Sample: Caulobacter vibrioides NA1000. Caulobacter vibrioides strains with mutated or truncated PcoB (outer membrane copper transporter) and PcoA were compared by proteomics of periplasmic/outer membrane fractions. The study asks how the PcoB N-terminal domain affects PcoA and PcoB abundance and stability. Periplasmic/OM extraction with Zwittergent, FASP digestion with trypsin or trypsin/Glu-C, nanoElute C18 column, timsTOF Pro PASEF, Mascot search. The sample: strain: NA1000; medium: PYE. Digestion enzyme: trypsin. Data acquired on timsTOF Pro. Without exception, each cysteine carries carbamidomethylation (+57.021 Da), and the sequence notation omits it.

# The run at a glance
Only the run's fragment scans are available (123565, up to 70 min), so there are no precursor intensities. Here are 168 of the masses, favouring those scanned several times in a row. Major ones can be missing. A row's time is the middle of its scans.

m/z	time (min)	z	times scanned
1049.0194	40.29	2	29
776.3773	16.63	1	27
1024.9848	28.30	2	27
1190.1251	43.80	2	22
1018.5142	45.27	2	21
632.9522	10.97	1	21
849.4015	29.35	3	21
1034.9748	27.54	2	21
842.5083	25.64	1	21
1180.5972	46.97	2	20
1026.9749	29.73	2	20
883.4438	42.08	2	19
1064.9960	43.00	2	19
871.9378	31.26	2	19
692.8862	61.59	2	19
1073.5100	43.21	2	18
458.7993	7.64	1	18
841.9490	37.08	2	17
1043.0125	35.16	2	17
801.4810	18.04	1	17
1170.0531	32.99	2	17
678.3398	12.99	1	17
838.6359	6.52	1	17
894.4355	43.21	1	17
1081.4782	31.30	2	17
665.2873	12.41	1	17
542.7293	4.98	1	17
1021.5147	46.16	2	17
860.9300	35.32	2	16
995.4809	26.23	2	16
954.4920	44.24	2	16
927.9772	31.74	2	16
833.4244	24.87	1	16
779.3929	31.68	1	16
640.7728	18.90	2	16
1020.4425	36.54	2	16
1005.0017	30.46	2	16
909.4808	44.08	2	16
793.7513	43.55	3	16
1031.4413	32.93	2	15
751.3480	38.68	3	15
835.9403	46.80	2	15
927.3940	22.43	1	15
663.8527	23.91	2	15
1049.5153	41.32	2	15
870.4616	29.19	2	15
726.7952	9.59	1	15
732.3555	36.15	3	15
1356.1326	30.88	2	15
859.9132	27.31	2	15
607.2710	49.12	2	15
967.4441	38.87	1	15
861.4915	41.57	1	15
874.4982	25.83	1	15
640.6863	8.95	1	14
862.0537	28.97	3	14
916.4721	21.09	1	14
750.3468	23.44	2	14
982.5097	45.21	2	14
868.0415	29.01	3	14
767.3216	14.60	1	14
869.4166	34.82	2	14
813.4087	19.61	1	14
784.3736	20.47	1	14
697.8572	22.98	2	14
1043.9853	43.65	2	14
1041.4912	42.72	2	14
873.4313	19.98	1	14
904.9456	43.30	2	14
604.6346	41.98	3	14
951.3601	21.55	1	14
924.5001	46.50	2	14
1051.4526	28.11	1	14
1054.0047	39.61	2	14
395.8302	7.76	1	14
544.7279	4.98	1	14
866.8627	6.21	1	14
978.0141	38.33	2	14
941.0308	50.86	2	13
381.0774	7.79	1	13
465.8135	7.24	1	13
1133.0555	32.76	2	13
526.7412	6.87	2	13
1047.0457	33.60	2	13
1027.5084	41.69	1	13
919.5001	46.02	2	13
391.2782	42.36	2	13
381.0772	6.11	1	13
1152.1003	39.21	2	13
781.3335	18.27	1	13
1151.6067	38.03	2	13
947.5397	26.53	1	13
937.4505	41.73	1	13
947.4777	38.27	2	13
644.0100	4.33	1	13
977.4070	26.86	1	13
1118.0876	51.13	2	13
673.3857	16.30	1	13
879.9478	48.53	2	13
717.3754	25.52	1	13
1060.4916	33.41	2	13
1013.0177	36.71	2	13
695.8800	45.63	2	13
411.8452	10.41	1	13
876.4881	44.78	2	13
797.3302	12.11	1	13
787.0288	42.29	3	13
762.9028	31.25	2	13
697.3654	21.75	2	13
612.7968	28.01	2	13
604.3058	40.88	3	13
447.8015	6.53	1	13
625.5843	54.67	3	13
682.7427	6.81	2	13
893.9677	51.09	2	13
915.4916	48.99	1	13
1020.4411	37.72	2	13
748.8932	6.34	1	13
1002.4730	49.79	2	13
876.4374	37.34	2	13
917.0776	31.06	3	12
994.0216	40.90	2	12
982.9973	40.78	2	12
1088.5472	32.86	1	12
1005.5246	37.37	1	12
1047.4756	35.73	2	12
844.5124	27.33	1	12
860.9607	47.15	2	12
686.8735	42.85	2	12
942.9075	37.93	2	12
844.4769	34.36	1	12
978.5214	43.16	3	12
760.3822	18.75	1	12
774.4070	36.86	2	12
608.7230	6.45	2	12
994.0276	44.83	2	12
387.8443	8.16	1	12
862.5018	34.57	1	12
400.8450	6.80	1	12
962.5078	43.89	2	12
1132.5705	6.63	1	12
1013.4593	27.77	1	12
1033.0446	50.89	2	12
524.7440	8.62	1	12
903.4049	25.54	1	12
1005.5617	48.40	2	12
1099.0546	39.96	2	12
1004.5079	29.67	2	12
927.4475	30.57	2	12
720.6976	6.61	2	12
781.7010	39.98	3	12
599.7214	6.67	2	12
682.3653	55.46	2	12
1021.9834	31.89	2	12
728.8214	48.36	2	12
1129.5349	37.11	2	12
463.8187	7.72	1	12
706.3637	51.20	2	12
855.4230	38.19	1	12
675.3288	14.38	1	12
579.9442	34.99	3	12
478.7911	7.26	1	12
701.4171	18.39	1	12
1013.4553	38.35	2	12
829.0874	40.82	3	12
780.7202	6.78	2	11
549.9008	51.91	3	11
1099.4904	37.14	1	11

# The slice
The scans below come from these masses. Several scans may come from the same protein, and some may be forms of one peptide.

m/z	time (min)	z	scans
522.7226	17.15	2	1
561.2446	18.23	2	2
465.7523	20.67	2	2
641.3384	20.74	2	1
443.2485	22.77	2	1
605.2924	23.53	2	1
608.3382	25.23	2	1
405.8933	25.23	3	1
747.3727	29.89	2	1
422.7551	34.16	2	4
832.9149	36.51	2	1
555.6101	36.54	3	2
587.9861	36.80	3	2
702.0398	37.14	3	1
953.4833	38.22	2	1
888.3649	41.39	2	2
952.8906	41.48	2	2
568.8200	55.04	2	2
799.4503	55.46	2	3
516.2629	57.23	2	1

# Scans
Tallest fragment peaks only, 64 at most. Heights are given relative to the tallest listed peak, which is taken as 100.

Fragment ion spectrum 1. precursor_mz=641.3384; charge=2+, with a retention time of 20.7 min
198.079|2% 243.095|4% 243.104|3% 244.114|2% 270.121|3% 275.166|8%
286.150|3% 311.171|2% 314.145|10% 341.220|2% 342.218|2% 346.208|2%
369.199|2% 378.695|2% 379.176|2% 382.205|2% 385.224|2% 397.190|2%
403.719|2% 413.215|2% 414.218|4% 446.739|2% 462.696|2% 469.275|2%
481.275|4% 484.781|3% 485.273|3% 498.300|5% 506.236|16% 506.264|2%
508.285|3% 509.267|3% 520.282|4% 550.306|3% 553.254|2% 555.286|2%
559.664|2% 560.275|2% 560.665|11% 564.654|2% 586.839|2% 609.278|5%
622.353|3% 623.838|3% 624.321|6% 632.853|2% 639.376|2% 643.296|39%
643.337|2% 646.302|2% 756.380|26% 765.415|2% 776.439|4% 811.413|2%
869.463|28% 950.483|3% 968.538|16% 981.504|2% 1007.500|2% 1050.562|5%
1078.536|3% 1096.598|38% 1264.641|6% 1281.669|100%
Best match: GQGAVLIHCAAGK, probability 0.99
Fragment matches: 286.150 (a(4)); 314.145 (b(4)); 341.220 (GAVL internal); 346.208 (y(4)); 378.695 (y(7)^2); 413.215 (b(5)); 506.236 (y(5)); 508.285 (b(6)-H2O); 509.267 (b(6)-NH3); 520.282 (y(10)^2); 622.353 (b(7)-NH3); 639.376 (b(7)); 643.296 (y(6)); 756.380 (y(7)); 776.439 (b(8)); 869.463 (y(8)); 968.538 (y(9)); 1007.500 (b(10)); 1078.536 (b(11)); 1096.598 (y(11)); 1281.669 (precursor)

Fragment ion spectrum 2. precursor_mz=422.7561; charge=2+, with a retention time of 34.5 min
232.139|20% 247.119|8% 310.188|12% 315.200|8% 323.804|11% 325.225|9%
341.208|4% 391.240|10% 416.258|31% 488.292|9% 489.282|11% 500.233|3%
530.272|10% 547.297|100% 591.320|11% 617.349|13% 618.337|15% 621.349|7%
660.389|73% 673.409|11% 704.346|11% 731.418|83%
Best match: LALMIAGR, probability 0.99
Fragment matches: 232.139 (y(2)); 416.258 (y(4)); 530.272 (y(5)-NH3); 547.297 (y(5)); 731.418 (y(7))

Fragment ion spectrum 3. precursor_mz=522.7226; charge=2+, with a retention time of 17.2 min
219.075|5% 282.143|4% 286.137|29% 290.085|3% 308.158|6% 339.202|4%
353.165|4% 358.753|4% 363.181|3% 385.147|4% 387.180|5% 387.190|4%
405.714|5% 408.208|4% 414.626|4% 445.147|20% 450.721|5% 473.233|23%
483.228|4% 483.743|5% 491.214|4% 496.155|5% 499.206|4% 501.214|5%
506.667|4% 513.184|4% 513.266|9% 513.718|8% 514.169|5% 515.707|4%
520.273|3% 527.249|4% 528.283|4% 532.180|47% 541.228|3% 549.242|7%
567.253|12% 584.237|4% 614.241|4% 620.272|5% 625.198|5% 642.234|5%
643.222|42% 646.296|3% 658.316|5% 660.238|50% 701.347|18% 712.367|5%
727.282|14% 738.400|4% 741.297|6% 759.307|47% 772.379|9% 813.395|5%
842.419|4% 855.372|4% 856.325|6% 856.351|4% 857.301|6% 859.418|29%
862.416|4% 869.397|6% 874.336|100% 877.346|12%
Best match: GIDVQSHCE, probability 0.99
Fragment matches: 286.137 (b(3)); 290.085 (y(2)-H2O); 445.147 (y(3)); 513.184 (QSHC internal); 513.266 (b(5)); 513.718 (precursor-H2O^2); 514.169 (y(4)-H2O); 532.180 (y(4)); 642.234 (y(5)-H2O); 643.222 (y(5)-NH3); 660.238 (y(5)); 741.297 (y(6)-H2O); 759.307 (y(6)); 856.325 (y(7)-H2O); 857.301 (y(7)-NH3); 874.336 (y(7))

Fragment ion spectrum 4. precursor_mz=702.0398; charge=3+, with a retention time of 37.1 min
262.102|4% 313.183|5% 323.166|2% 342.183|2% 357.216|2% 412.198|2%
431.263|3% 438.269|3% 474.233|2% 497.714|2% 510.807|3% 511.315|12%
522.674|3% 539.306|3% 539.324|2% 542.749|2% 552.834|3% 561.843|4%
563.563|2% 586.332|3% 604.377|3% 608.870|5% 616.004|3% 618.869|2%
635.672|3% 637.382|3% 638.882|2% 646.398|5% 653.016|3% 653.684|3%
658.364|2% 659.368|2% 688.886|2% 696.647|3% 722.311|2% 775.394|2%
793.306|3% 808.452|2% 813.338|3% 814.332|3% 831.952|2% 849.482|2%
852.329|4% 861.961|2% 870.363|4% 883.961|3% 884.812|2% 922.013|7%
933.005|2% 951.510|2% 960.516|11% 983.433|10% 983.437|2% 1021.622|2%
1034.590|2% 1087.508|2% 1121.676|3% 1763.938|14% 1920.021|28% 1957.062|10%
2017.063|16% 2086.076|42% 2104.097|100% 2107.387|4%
Best match: SPGVTVRPIITLGGEHEVNE, probability 0.99
Fragment matches: 262.102 (y(2)); 323.166 (b(4)-H2O); 357.216 (GVTV internal); 510.807 (b(10)^2); 542.749 (y(10)^2); 552.834 (b(11)-NH3^2); 608.870 (b(12)-H2O^2); 637.382 (b(13)-H2O^2); 646.398 (b(13)^2); 813.338 (y(7)); 831.952 (y(15)^2); 870.363 (y(8)); 922.013 (b(18)^2); 951.510 (y(18)-H2O^2); 960.516 (y(18)^2); 983.437 (y(9)); 1121.676 (b(11)); 1763.938 (y(16)); 1920.021 (y(18)); 1957.062 (b(19)); 2017.063 (y(19)); 2104.097 (precursor)

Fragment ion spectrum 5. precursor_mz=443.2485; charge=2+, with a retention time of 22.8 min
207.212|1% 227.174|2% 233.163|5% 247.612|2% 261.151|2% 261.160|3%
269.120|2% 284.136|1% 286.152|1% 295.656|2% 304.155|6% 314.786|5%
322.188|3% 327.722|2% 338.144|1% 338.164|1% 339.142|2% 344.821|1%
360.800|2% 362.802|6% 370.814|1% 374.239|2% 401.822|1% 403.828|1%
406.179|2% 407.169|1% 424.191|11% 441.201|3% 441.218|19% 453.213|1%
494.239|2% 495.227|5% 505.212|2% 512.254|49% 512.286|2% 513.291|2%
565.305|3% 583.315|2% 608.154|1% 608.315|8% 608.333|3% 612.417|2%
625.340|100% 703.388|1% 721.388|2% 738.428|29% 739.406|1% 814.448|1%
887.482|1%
Best match: FLLAHER, probability 0.98
Fragment matches: 227.174 (LL internal); 233.163 (a(2)); 261.160 (b(2)); 286.152 (y(2)-H2O); 322.188 (LAH internal); 338.144 (AHE internal); 374.239 (b(3)); 424.191 (y(3)-NH3); 441.218 (y(3)); 494.239 (y(4)-H2O); 495.227 (y(4)-NH3); 512.254 (y(4)); 608.315 (y(5)-NH3); 625.340 (y(5)); 721.388 (y(6)-NH3); 738.428 (y(6))

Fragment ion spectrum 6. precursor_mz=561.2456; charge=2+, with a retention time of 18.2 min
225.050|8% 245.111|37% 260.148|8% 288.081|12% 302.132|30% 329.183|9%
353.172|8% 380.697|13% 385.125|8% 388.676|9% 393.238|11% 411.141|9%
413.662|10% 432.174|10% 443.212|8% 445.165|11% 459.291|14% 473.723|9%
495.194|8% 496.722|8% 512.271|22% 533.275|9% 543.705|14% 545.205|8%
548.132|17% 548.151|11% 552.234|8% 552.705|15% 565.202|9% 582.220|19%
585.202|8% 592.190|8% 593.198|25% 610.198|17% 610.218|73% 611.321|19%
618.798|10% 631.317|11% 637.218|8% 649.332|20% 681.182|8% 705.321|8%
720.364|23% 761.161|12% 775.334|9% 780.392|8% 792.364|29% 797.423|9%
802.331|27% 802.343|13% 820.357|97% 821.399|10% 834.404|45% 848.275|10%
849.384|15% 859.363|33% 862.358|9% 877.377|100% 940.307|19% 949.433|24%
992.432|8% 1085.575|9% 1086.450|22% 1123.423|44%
Best match: DGDNAHPIGPE, probability 0.99
Fragment matches: 245.111 (y(2)); 288.081 (b(3)); 302.132 (y(3)); 512.271 (y(5)); 552.234 (precursor-H2O^2); 582.220 (a(6)); 593.198 (b(6)-NH3); 610.218 (b(6)); 631.317 (y(6)-H2O); 649.332 (y(6)); 720.364 (y(7)); 792.364 (a(8)); 802.343 (b(8)-H2O); 820.357 (b(8)); 834.404 (y(8)); 849.384 (a(9)); 859.363 (b(9)-H2O); 877.377 (b(9)); 949.433 (y(9))

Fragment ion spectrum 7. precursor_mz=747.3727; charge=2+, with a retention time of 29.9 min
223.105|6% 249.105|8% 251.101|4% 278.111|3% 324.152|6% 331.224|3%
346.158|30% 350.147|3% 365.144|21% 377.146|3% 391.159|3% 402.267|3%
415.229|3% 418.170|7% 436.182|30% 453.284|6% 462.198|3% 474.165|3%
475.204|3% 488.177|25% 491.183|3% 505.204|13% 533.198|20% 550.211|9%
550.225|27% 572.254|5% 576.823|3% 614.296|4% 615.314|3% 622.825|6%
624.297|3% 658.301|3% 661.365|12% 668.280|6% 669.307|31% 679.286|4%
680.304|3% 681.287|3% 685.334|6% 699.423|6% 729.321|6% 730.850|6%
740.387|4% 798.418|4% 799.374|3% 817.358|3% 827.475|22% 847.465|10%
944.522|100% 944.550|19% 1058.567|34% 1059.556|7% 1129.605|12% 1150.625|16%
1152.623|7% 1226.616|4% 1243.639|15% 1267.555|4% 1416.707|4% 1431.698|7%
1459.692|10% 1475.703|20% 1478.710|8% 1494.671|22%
Best match: SYNANPVSMQAALK, probability 0.99
Fragment matches: 223.105 (a(2)); 251.101 (b(2)); 278.111 (YN internal); 365.144 (b(3)); 402.267 (y(4)); 415.229 (y(8)-H2O^2); 418.170 (b(4)-H2O); 436.182 (b(4)); 533.198 (b(5)-NH3); 550.225 (b(5)); 614.296 (PVSMQA internal); 661.365 (y(6)); 729.321 (b(7)-NH3); 847.465 (y(8)); 944.522 (y(9)); 1058.567 (y(10)); 1129.605 (y(11)); 1226.616 (y(12)-NH3); 1243.639 (y(12))

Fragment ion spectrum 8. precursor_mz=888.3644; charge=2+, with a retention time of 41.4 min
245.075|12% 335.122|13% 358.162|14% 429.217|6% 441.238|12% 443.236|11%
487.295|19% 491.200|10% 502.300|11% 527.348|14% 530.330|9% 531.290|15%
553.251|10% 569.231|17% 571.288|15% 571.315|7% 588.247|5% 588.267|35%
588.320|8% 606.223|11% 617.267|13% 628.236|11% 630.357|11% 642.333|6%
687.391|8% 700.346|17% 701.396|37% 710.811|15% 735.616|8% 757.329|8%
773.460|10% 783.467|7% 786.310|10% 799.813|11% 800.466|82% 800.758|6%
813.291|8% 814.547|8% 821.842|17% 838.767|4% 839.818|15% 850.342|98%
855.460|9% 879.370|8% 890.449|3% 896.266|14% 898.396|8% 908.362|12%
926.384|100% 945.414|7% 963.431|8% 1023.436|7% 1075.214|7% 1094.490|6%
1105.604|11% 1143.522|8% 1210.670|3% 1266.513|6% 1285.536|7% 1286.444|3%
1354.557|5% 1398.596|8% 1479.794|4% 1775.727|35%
Best match: THSDQDELPFDLDED, probability 0.99
Fragment matches: 245.075 (y(2)-H2O); 358.162 (DEL internal); 491.200 (y(4)); 569.231 (b(5)); 588.267 (PFDLD internal); 606.223 (y(5)); 757.329 (b(13)^2); 813.291 (b(7)); 821.842 (b(14)^2); 850.342 (y(7)); 879.370 (precursor-H2O^2); 908.362 (b(8)-H2O); 926.384 (b(8)); 945.414 (y(8)-H2O); 963.431 (y(8)); 1023.436 (b(9)); 1285.536 (b(11)); 1398.596 (b(12)); 1775.727 (precursor)

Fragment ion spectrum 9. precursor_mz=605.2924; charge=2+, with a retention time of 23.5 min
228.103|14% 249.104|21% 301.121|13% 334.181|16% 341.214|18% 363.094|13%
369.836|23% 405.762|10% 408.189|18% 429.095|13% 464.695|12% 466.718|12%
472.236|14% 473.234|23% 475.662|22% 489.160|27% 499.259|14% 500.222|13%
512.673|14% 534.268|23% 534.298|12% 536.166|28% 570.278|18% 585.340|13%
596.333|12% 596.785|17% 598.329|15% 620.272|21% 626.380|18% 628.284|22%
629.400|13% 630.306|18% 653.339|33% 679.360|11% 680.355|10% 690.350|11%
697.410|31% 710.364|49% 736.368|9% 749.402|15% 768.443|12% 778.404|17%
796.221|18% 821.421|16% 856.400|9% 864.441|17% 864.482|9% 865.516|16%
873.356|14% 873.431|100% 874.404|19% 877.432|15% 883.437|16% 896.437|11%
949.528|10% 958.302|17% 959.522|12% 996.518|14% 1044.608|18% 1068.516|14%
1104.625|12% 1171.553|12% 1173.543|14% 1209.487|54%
Best match: AAGHYGAPYFR, probability 0.80
Fragment matches: 408.189 (PYF internal); 500.222 (b(5)); 596.785 (precursor-NH3^2); 628.284 (b(7)); 653.339 (y(5)); 710.364 (y(6)); 856.400 (y(7)-NH3); 873.431 (y(7))

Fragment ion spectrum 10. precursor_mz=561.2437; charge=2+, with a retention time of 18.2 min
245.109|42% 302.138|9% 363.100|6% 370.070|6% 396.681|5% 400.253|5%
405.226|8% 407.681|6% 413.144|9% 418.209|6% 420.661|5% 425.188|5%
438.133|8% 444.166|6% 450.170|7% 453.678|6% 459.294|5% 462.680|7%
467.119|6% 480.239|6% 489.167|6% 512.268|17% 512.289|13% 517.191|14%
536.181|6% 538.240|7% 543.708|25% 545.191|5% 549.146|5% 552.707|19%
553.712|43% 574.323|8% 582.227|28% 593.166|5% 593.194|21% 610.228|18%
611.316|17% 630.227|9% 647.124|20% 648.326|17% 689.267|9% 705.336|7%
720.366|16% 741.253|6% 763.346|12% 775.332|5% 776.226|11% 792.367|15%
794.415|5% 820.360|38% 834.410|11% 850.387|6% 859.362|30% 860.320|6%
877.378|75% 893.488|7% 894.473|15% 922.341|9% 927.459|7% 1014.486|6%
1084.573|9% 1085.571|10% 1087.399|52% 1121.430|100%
Same precursor as scan 6 and at about the same time. The peaks in common include scan 6's b(6), b(8), b(9), y(2), y(3), y(5), y(7) and y(8).
Best match: DGDNAHPIGPE, probability 0.99
Fragment matches: 245.109 (y(2)); 302.138 (y(3)); 405.226 (HPIG internal); 512.268 (y(5)); 582.227 (a(6)); 593.194 (b(6)-NH3); 610.228 (b(6)); 689.267 (b(7)-H2O); 720.366 (y(7)); 792.367 (a(8)); 820.360 (b(8)); 834.410 (y(8)); 859.362 (b(9)-H2O); 877.378 (b(9))

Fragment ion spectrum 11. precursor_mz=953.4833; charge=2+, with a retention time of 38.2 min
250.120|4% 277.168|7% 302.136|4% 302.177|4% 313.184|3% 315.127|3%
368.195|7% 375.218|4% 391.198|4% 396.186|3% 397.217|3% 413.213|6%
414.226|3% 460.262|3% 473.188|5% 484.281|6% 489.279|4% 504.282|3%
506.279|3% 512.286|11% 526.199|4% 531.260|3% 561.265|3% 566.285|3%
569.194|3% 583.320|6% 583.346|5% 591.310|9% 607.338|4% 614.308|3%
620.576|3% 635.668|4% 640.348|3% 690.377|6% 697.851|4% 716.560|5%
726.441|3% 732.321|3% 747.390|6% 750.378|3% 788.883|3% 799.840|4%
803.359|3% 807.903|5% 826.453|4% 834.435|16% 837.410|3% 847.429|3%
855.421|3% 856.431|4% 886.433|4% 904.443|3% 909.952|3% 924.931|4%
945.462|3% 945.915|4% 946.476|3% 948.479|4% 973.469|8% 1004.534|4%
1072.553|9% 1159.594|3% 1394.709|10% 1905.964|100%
Best match: AVGGQVAGDFAVSGVSIDTR, probability 0.99
Fragment matches: 391.198 (y(3)); 396.186 (b(5)-NH3); 413.213 (b(5)); 504.282 (y(4)); 512.286 (b(6)); 566.285 (b(7)-NH3); 583.320 (b(7)); 591.310 (y(5)); 640.348 (b(8)); 690.377 (y(6)); 697.851 (y(14)^2); 747.390 (y(7)); 834.435 (y(8)); 973.469 (b(11)); 1004.534 (y(10)); 1072.553 (b(12)); 1159.594 (b(13)); 1394.709 (y(14)); 1905.964 (precursor)

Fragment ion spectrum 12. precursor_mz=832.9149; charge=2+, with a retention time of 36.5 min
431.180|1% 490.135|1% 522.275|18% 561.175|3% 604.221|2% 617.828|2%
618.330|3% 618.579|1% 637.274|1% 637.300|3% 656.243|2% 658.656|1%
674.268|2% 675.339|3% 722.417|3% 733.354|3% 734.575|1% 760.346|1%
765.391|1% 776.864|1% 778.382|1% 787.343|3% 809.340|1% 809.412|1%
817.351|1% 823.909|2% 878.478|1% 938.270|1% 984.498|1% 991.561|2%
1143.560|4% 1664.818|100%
Best match: LSDDGDALIKDPMFK, probability 0.99
Fragment matches: 431.180 (b(4)); 522.275 (y(4)); 617.828 (y(11)^2); 637.300 (y(5)); 656.243 (b(7)-H2O); 674.268 (b(7)); 675.339 (y(12)^2); 765.391 (y(6)); 787.343 (b(8)); 823.909 (precursor-H2O^2); 878.478 (y(7)); 991.561 (y(8)); 1143.560 (b(11)); 1664.818 (precursor)

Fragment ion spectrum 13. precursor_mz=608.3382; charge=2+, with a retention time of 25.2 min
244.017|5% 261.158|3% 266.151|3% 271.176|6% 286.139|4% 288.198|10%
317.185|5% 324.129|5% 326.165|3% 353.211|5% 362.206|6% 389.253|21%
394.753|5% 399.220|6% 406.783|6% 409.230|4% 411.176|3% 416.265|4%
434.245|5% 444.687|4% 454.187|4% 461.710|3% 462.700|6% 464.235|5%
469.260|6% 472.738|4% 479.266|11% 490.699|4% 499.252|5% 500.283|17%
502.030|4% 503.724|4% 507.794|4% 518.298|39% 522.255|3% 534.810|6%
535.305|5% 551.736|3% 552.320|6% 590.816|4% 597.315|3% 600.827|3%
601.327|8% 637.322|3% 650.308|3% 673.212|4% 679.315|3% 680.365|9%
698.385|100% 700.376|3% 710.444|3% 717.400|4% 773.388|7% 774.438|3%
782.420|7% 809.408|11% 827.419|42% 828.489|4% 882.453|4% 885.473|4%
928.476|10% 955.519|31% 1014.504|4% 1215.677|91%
Best match: FLKEPTPDIR, probability 0.99
Fragment matches: 261.158 (b(2)); 271.176 (y(2)-NH3); 288.198 (y(2)); 389.253 (b(3)); 469.260 (y(8)-H2O^2); 500.283 (y(4)); 518.298 (b(4)); 534.810 (y(9)^2); 601.327 (y(5)); 680.365 (y(6)-H2O); 698.385 (y(6)); 809.408 (y(7)-H2O); 827.419 (y(7)); 928.476 (b(8)); 955.519 (y(8)); 1215.677 (precursor)

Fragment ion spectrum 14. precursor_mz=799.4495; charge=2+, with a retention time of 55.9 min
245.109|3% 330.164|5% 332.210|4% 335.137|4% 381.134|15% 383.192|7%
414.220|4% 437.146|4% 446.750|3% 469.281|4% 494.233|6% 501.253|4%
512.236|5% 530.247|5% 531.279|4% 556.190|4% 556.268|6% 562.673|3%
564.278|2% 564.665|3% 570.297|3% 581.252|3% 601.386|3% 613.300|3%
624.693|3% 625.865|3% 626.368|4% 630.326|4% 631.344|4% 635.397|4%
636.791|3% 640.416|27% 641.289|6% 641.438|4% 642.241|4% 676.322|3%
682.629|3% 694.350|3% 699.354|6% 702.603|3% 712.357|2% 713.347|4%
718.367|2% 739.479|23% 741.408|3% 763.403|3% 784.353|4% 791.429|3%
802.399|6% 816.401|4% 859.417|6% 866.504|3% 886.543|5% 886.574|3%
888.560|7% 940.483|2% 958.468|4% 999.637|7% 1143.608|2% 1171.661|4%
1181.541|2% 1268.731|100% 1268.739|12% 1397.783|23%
Best match: TVEPGDLFVPLVGVR, probability 0.99
Fragment matches: 330.164 (b(3)); 383.192 (VEPG internal); 581.252 (b(6)-H2O); 625.865 (y(12)-H2O^2); 626.368 (y(12)-NH3^2); 640.416 (y(6)); 694.350 (b(7)-H2O); 712.357 (b(7)); 739.479 (y(7)); 859.417 (b(8)); 886.543 (y(8)); 940.483 (b(9)-H2O); 999.637 (y(9)); 1171.661 (y(11)); 1268.739 (y(12)); 1397.783 (y(13))

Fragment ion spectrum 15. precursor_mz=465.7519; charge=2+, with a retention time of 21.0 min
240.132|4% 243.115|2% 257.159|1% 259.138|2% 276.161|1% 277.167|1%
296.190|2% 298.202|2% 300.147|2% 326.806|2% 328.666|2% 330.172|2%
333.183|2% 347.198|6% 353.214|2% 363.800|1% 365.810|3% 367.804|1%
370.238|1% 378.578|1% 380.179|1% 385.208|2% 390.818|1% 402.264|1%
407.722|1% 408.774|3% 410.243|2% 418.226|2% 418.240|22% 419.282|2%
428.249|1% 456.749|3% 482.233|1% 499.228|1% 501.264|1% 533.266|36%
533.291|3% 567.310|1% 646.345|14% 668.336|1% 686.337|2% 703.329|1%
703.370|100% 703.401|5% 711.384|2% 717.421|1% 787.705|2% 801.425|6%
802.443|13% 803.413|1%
Best match: GAVGLDAATR, probability 0.99
Fragment matches: 259.138 (y(2)-NH3); 276.161 (y(2)); 330.172 (y(3)-NH3); 347.198 (y(3)); 385.208 (VGLD internal); 418.240 (y(4)); 456.749 (precursor-H2O^2); 533.266 (y(5)); 646.345 (y(6)); 686.337 (y(7)-NH3); 703.370 (y(7)); 802.443 (y(8))

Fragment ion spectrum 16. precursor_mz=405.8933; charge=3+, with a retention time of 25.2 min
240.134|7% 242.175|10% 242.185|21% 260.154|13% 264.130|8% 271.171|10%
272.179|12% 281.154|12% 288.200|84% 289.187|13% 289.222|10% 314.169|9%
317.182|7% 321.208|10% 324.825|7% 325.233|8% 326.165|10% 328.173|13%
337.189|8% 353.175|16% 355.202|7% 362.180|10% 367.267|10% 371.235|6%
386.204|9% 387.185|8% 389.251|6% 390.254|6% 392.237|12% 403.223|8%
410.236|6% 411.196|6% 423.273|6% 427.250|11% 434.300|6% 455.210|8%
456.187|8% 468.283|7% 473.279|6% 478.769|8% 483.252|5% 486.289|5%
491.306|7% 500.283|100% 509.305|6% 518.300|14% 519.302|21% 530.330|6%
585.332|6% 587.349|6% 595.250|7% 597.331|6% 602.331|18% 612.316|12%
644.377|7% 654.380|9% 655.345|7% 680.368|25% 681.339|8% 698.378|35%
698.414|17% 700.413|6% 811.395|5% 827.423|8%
Same neutral mass as scan 13, at another charge and at about the same time. The peaks in common include that scan's b(3), b(4), y(2), y(4), y(6) and y(7).
Best match: FLKEPTPDIR, probability 0.95
Fragment matches: 271.171 (y(2)-NH3); 288.200 (y(2)); 371.235 (b(3)-H2O); 386.204 (y(3)-NH3); 389.251 (b(3)); 403.223 (y(3)); 483.252 (y(4)-NH3); 500.283 (y(4)); 518.300 (b(4)); 597.331 (b(5)-H2O); 680.368 (y(6)-H2O); 681.339 (y(6)-NH3); 698.378 (y(6)); 827.423 (y(7))

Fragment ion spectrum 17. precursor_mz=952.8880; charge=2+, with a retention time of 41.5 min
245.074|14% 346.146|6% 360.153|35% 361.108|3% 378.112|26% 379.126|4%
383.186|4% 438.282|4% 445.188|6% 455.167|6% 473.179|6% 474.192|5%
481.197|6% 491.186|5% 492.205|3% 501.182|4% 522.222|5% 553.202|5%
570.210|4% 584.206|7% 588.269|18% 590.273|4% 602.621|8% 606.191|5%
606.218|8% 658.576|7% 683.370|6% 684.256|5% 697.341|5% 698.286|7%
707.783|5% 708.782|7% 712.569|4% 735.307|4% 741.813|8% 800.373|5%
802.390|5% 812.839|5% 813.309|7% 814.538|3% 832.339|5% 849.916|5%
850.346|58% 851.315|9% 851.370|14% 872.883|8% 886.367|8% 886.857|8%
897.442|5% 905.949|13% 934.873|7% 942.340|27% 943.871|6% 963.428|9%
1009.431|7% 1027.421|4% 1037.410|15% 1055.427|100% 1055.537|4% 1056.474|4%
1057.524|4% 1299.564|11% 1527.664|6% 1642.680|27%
Relative to scan 8, this peptide measures about 129.05 Da heavier. Recurring here: that scan's y(5), y(7) and y(8). Shifted by that mass, divided by the ion's charge: that scan's b(5) to 698.286 (b(6) here), b(7) to 942.340 (b(8) here), b(8) to 1055.427 (b(9) here), b(12) to 1527.664 (b(13) here), b(14)^2 to 886.367 (b(15)^2 here).
Best match: ETHSDQDELPFDLDED, probability 0.99
Fragment matches: 245.074 (y(2)-H2O); 360.153 (PFD internal); 378.112 (y(3)); 473.179 (y(4)-H2O); 570.210 (b(5)); 588.269 (PFDLD internal); 606.218 (y(5)); 698.286 (b(6)); 707.783 (b(12)^2); 812.839 (b(14)-H2O^2); 813.309 (b(7)); 832.339 (y(7)-H2O); 850.346 (y(7)); 886.367 (b(15)^2); 942.340 (b(8)); 943.871 (precursor-H2O^2); 963.428 (y(8)); 1037.410 (b(9)-H2O); 1055.427 (b(9)); 1299.564 (b(11)); 1527.664 (b(13)); 1642.680 (b(14))

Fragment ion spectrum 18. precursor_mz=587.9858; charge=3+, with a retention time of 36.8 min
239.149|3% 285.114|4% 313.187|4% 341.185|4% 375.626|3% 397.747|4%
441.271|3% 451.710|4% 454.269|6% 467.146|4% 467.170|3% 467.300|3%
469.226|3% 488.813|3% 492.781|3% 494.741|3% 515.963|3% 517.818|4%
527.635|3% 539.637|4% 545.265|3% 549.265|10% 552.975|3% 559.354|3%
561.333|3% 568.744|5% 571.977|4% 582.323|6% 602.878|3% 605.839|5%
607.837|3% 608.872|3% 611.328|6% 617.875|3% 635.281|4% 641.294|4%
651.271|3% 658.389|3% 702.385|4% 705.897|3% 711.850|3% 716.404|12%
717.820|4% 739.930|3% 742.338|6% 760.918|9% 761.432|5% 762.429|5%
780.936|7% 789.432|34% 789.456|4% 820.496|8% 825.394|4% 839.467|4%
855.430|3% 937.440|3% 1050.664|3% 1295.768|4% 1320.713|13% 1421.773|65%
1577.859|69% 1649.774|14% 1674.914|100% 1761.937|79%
Against scan 4, this peptide measures about 342.16 Da lighter. Moved by the same mass, divided by the ion's charge: scan 4's y(16) to 1421.773 (y(13) here), y(18) to 1577.859 (y(15) here), y(18)^2 to 789.432 (y(15)^2 here), y(19) to 1674.914 (y(16) here).
Best match: SPGVTVRPIITLGGEHE, probability 0.99
Fragment matches: 285.114 (y(2)); 313.187 (a(4)); 341.185 (b(4)); 454.269 (b(9)^2); 561.333 (b(11)^2); 582.323 (precursor-NH3^3); 608.872 (b(12)-H2O^2); 611.328 (y(11)^2); 617.875 (b(12)^2); 641.294 (y(6)); 702.385 (y(13)-H2O^2); 742.338 (y(7)); 760.918 (y(14)^2); 780.936 (y(15)-NH3^2); 789.432 (y(15)^2); 855.430 (y(8)); 1320.713 (y(12)); 1421.773 (y(13)); 1577.859 (y(15)); 1674.914 (y(16)); 1761.937 (precursor)

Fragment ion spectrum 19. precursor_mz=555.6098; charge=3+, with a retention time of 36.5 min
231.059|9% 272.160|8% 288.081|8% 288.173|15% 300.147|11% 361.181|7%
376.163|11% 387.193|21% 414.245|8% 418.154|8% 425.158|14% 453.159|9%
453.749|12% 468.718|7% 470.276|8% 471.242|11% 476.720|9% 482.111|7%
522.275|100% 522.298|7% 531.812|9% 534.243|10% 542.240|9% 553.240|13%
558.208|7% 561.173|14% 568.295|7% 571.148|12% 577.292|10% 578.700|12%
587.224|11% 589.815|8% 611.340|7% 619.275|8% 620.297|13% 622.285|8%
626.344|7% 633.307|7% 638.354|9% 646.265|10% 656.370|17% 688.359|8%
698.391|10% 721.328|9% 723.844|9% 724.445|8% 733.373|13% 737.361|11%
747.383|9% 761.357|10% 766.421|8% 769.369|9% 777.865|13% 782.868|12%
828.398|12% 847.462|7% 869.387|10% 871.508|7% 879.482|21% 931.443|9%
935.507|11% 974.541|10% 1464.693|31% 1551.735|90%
Best match: LSDDGDALIKDPMFK, probability 0.45
Fragment matches: 288.081 (DDG internal); 522.275 (y(4)); 531.812 (y(9)^2); 723.844 (y(13)-H2O^2); 747.383 (y(6)-H2O); 974.541 (y(8)-NH3); 1464.693 (y(13)); 1551.735 (y(14))

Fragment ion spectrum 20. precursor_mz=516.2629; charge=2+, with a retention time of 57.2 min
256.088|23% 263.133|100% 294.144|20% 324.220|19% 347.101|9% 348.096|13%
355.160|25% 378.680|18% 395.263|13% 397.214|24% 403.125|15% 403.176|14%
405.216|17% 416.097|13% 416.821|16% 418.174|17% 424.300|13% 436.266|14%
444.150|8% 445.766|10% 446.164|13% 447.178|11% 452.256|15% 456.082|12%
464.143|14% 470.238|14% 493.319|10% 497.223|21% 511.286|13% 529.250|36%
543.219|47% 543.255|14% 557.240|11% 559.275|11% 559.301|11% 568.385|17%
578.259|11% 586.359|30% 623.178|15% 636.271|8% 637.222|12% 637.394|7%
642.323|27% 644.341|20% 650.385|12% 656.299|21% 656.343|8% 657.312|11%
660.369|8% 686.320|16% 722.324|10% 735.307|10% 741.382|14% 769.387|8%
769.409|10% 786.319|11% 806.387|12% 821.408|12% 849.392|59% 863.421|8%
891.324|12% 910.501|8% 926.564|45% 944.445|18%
Best match: ADCVPILPF, probability 0.75
Fragment matches: 263.133 (y(2)); 347.101 (b(3)); 418.174 (a(4)); 446.164 (b(4)); 543.219 (b(5)); 586.359 (y(5)); 656.299 (b(6)); 769.387 (b(7))

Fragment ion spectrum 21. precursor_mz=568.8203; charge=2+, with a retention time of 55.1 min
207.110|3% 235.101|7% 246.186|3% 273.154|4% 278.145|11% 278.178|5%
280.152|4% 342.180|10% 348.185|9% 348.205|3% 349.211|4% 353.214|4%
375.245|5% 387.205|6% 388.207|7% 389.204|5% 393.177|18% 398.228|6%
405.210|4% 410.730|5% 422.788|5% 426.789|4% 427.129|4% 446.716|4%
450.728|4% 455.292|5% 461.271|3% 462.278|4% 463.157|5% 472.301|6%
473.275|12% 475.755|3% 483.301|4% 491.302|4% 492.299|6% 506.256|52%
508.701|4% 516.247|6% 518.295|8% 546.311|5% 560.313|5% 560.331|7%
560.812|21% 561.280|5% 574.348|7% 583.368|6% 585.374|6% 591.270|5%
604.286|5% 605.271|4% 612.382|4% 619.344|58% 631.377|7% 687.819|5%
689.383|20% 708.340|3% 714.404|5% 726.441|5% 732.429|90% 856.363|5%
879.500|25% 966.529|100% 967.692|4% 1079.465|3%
Best match: GISFLLIDMK, probability 0.99
Fragment matches: 387.205 (b(4)-H2O); 393.177 (y(3)); 405.210 (b(4)); 461.271 (ISFL internal); 506.256 (y(4)); 518.295 (b(5)); 560.313 (precursor-NH3^2); 619.344 (y(5)); 631.377 (b(6)); 726.441 (b(7)-H2O); 732.429 (y(6)); 879.500 (y(7)); 966.529 (y(8))

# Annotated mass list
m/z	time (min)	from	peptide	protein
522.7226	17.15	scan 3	GIDVQSHCE	folE
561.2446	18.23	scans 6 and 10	DGDNAHPIGPE	Acyl-CoA dehydrogenase (A0A0H3C7R5)
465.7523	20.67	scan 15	GAVGLDAATR	Protein tyrosine phosphatase (A0A0H3CC46)
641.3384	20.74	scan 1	GQGAVLIHCAAGK	Protein tyrosine phosphatase (A0A0H3CC46)
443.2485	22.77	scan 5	FLLAHER	Acyl-CoA dehydrogenase (A0A0H3C7R5)
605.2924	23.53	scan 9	AAGHYGAPYFR (uncertain)	Acyl-CoA dehydrogenase (A0A0H3C7R5), if the peptide is right
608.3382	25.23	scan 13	FLKEPTPDIR	DNA-directed DNA polymerase (A0A0H3CCP5)
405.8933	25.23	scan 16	FLKEPTPDIR	DNA-directed DNA polymerase (A0A0H3CCP5)
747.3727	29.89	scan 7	SYNANPVSMQAALK	murF
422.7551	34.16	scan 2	LALMIAGR	DNA-directed DNA polymerase (A0A0H3CCP5)
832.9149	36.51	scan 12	LSDDGDALIKDPMFK	Acyl-CoA dehydrogenase (A0A0H3C7R5)
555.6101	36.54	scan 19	LSDDGDALIKDPMFK (only a guess)	Acyl-CoA dehydrogenase (A0A0H3C7R5), if the peptide is right
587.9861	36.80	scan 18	SPGVTVRPIITLGGEHE	Acyl-CoA dehydrogenase (A0A0H3C7R5)
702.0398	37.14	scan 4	SPGVTVRPIITLGGEHEVNE	Acyl-CoA dehydrogenase (A0A0H3C7R5)
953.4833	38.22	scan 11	AVGGQVAGDFAVSGVSIDTR	murF
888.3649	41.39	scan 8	THSDQDELPFDLDED	Uncharacterized protein (A0A0H3C8X9)
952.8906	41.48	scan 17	ETHSDQDELPFDLDED	Uncharacterized protein (A0A0H3C8X9)
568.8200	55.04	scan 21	GISFLLIDMK	Acyl-CoA dehydrogenase (A0A0H3C7R5)
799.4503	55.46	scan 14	TVEPGDLFVPLVGVR	murF
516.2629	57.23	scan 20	ADCVPILPF (uncertain)	Acyl-CoA dehydrogenase (A0A0H3C7R5), if the peptide is right

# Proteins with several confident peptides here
- Scans 1 and 15: 2 peptides of Protein tyrosine phosphatase (CCNA_03050, A0A0H3CC46). These scans cover residues 138-150 and 239-248 of its 257 residues.
- Scans 2, 13 and 16: 2 peptides of DNA-directed DNA polymerase (CCNA_03867, A0A0H3CCP5). These scans cover residues 12-21 and 337-344 of its 350 residues.
- Scans 4, 5, 6, 10, 12, 18 and 21: 6 peptides of Acyl-CoA dehydrogenase (CCNA_01368, A0A0H3C7R5). These scans cover residues 189-218, 244-250, 274-288 and 358-368 of its 404 residues. Scans 9, 19 and 20 may belong here too.
- Scans 7, 11 and 14: 3 peptides of UDP-N-acetylmuramoyl-tripeptide--D-alanyl-D-alanine ligase (murF, A0A0H3C9K8). These scans cover residues 14-48 and 336-349 of its 462 residues.
- Scans 8 and 17: 2 peptides of Uncharacterized protein (CCNA_02091, A0A0H3C8X9). These scans cover residues 291-306 of its 306 residues.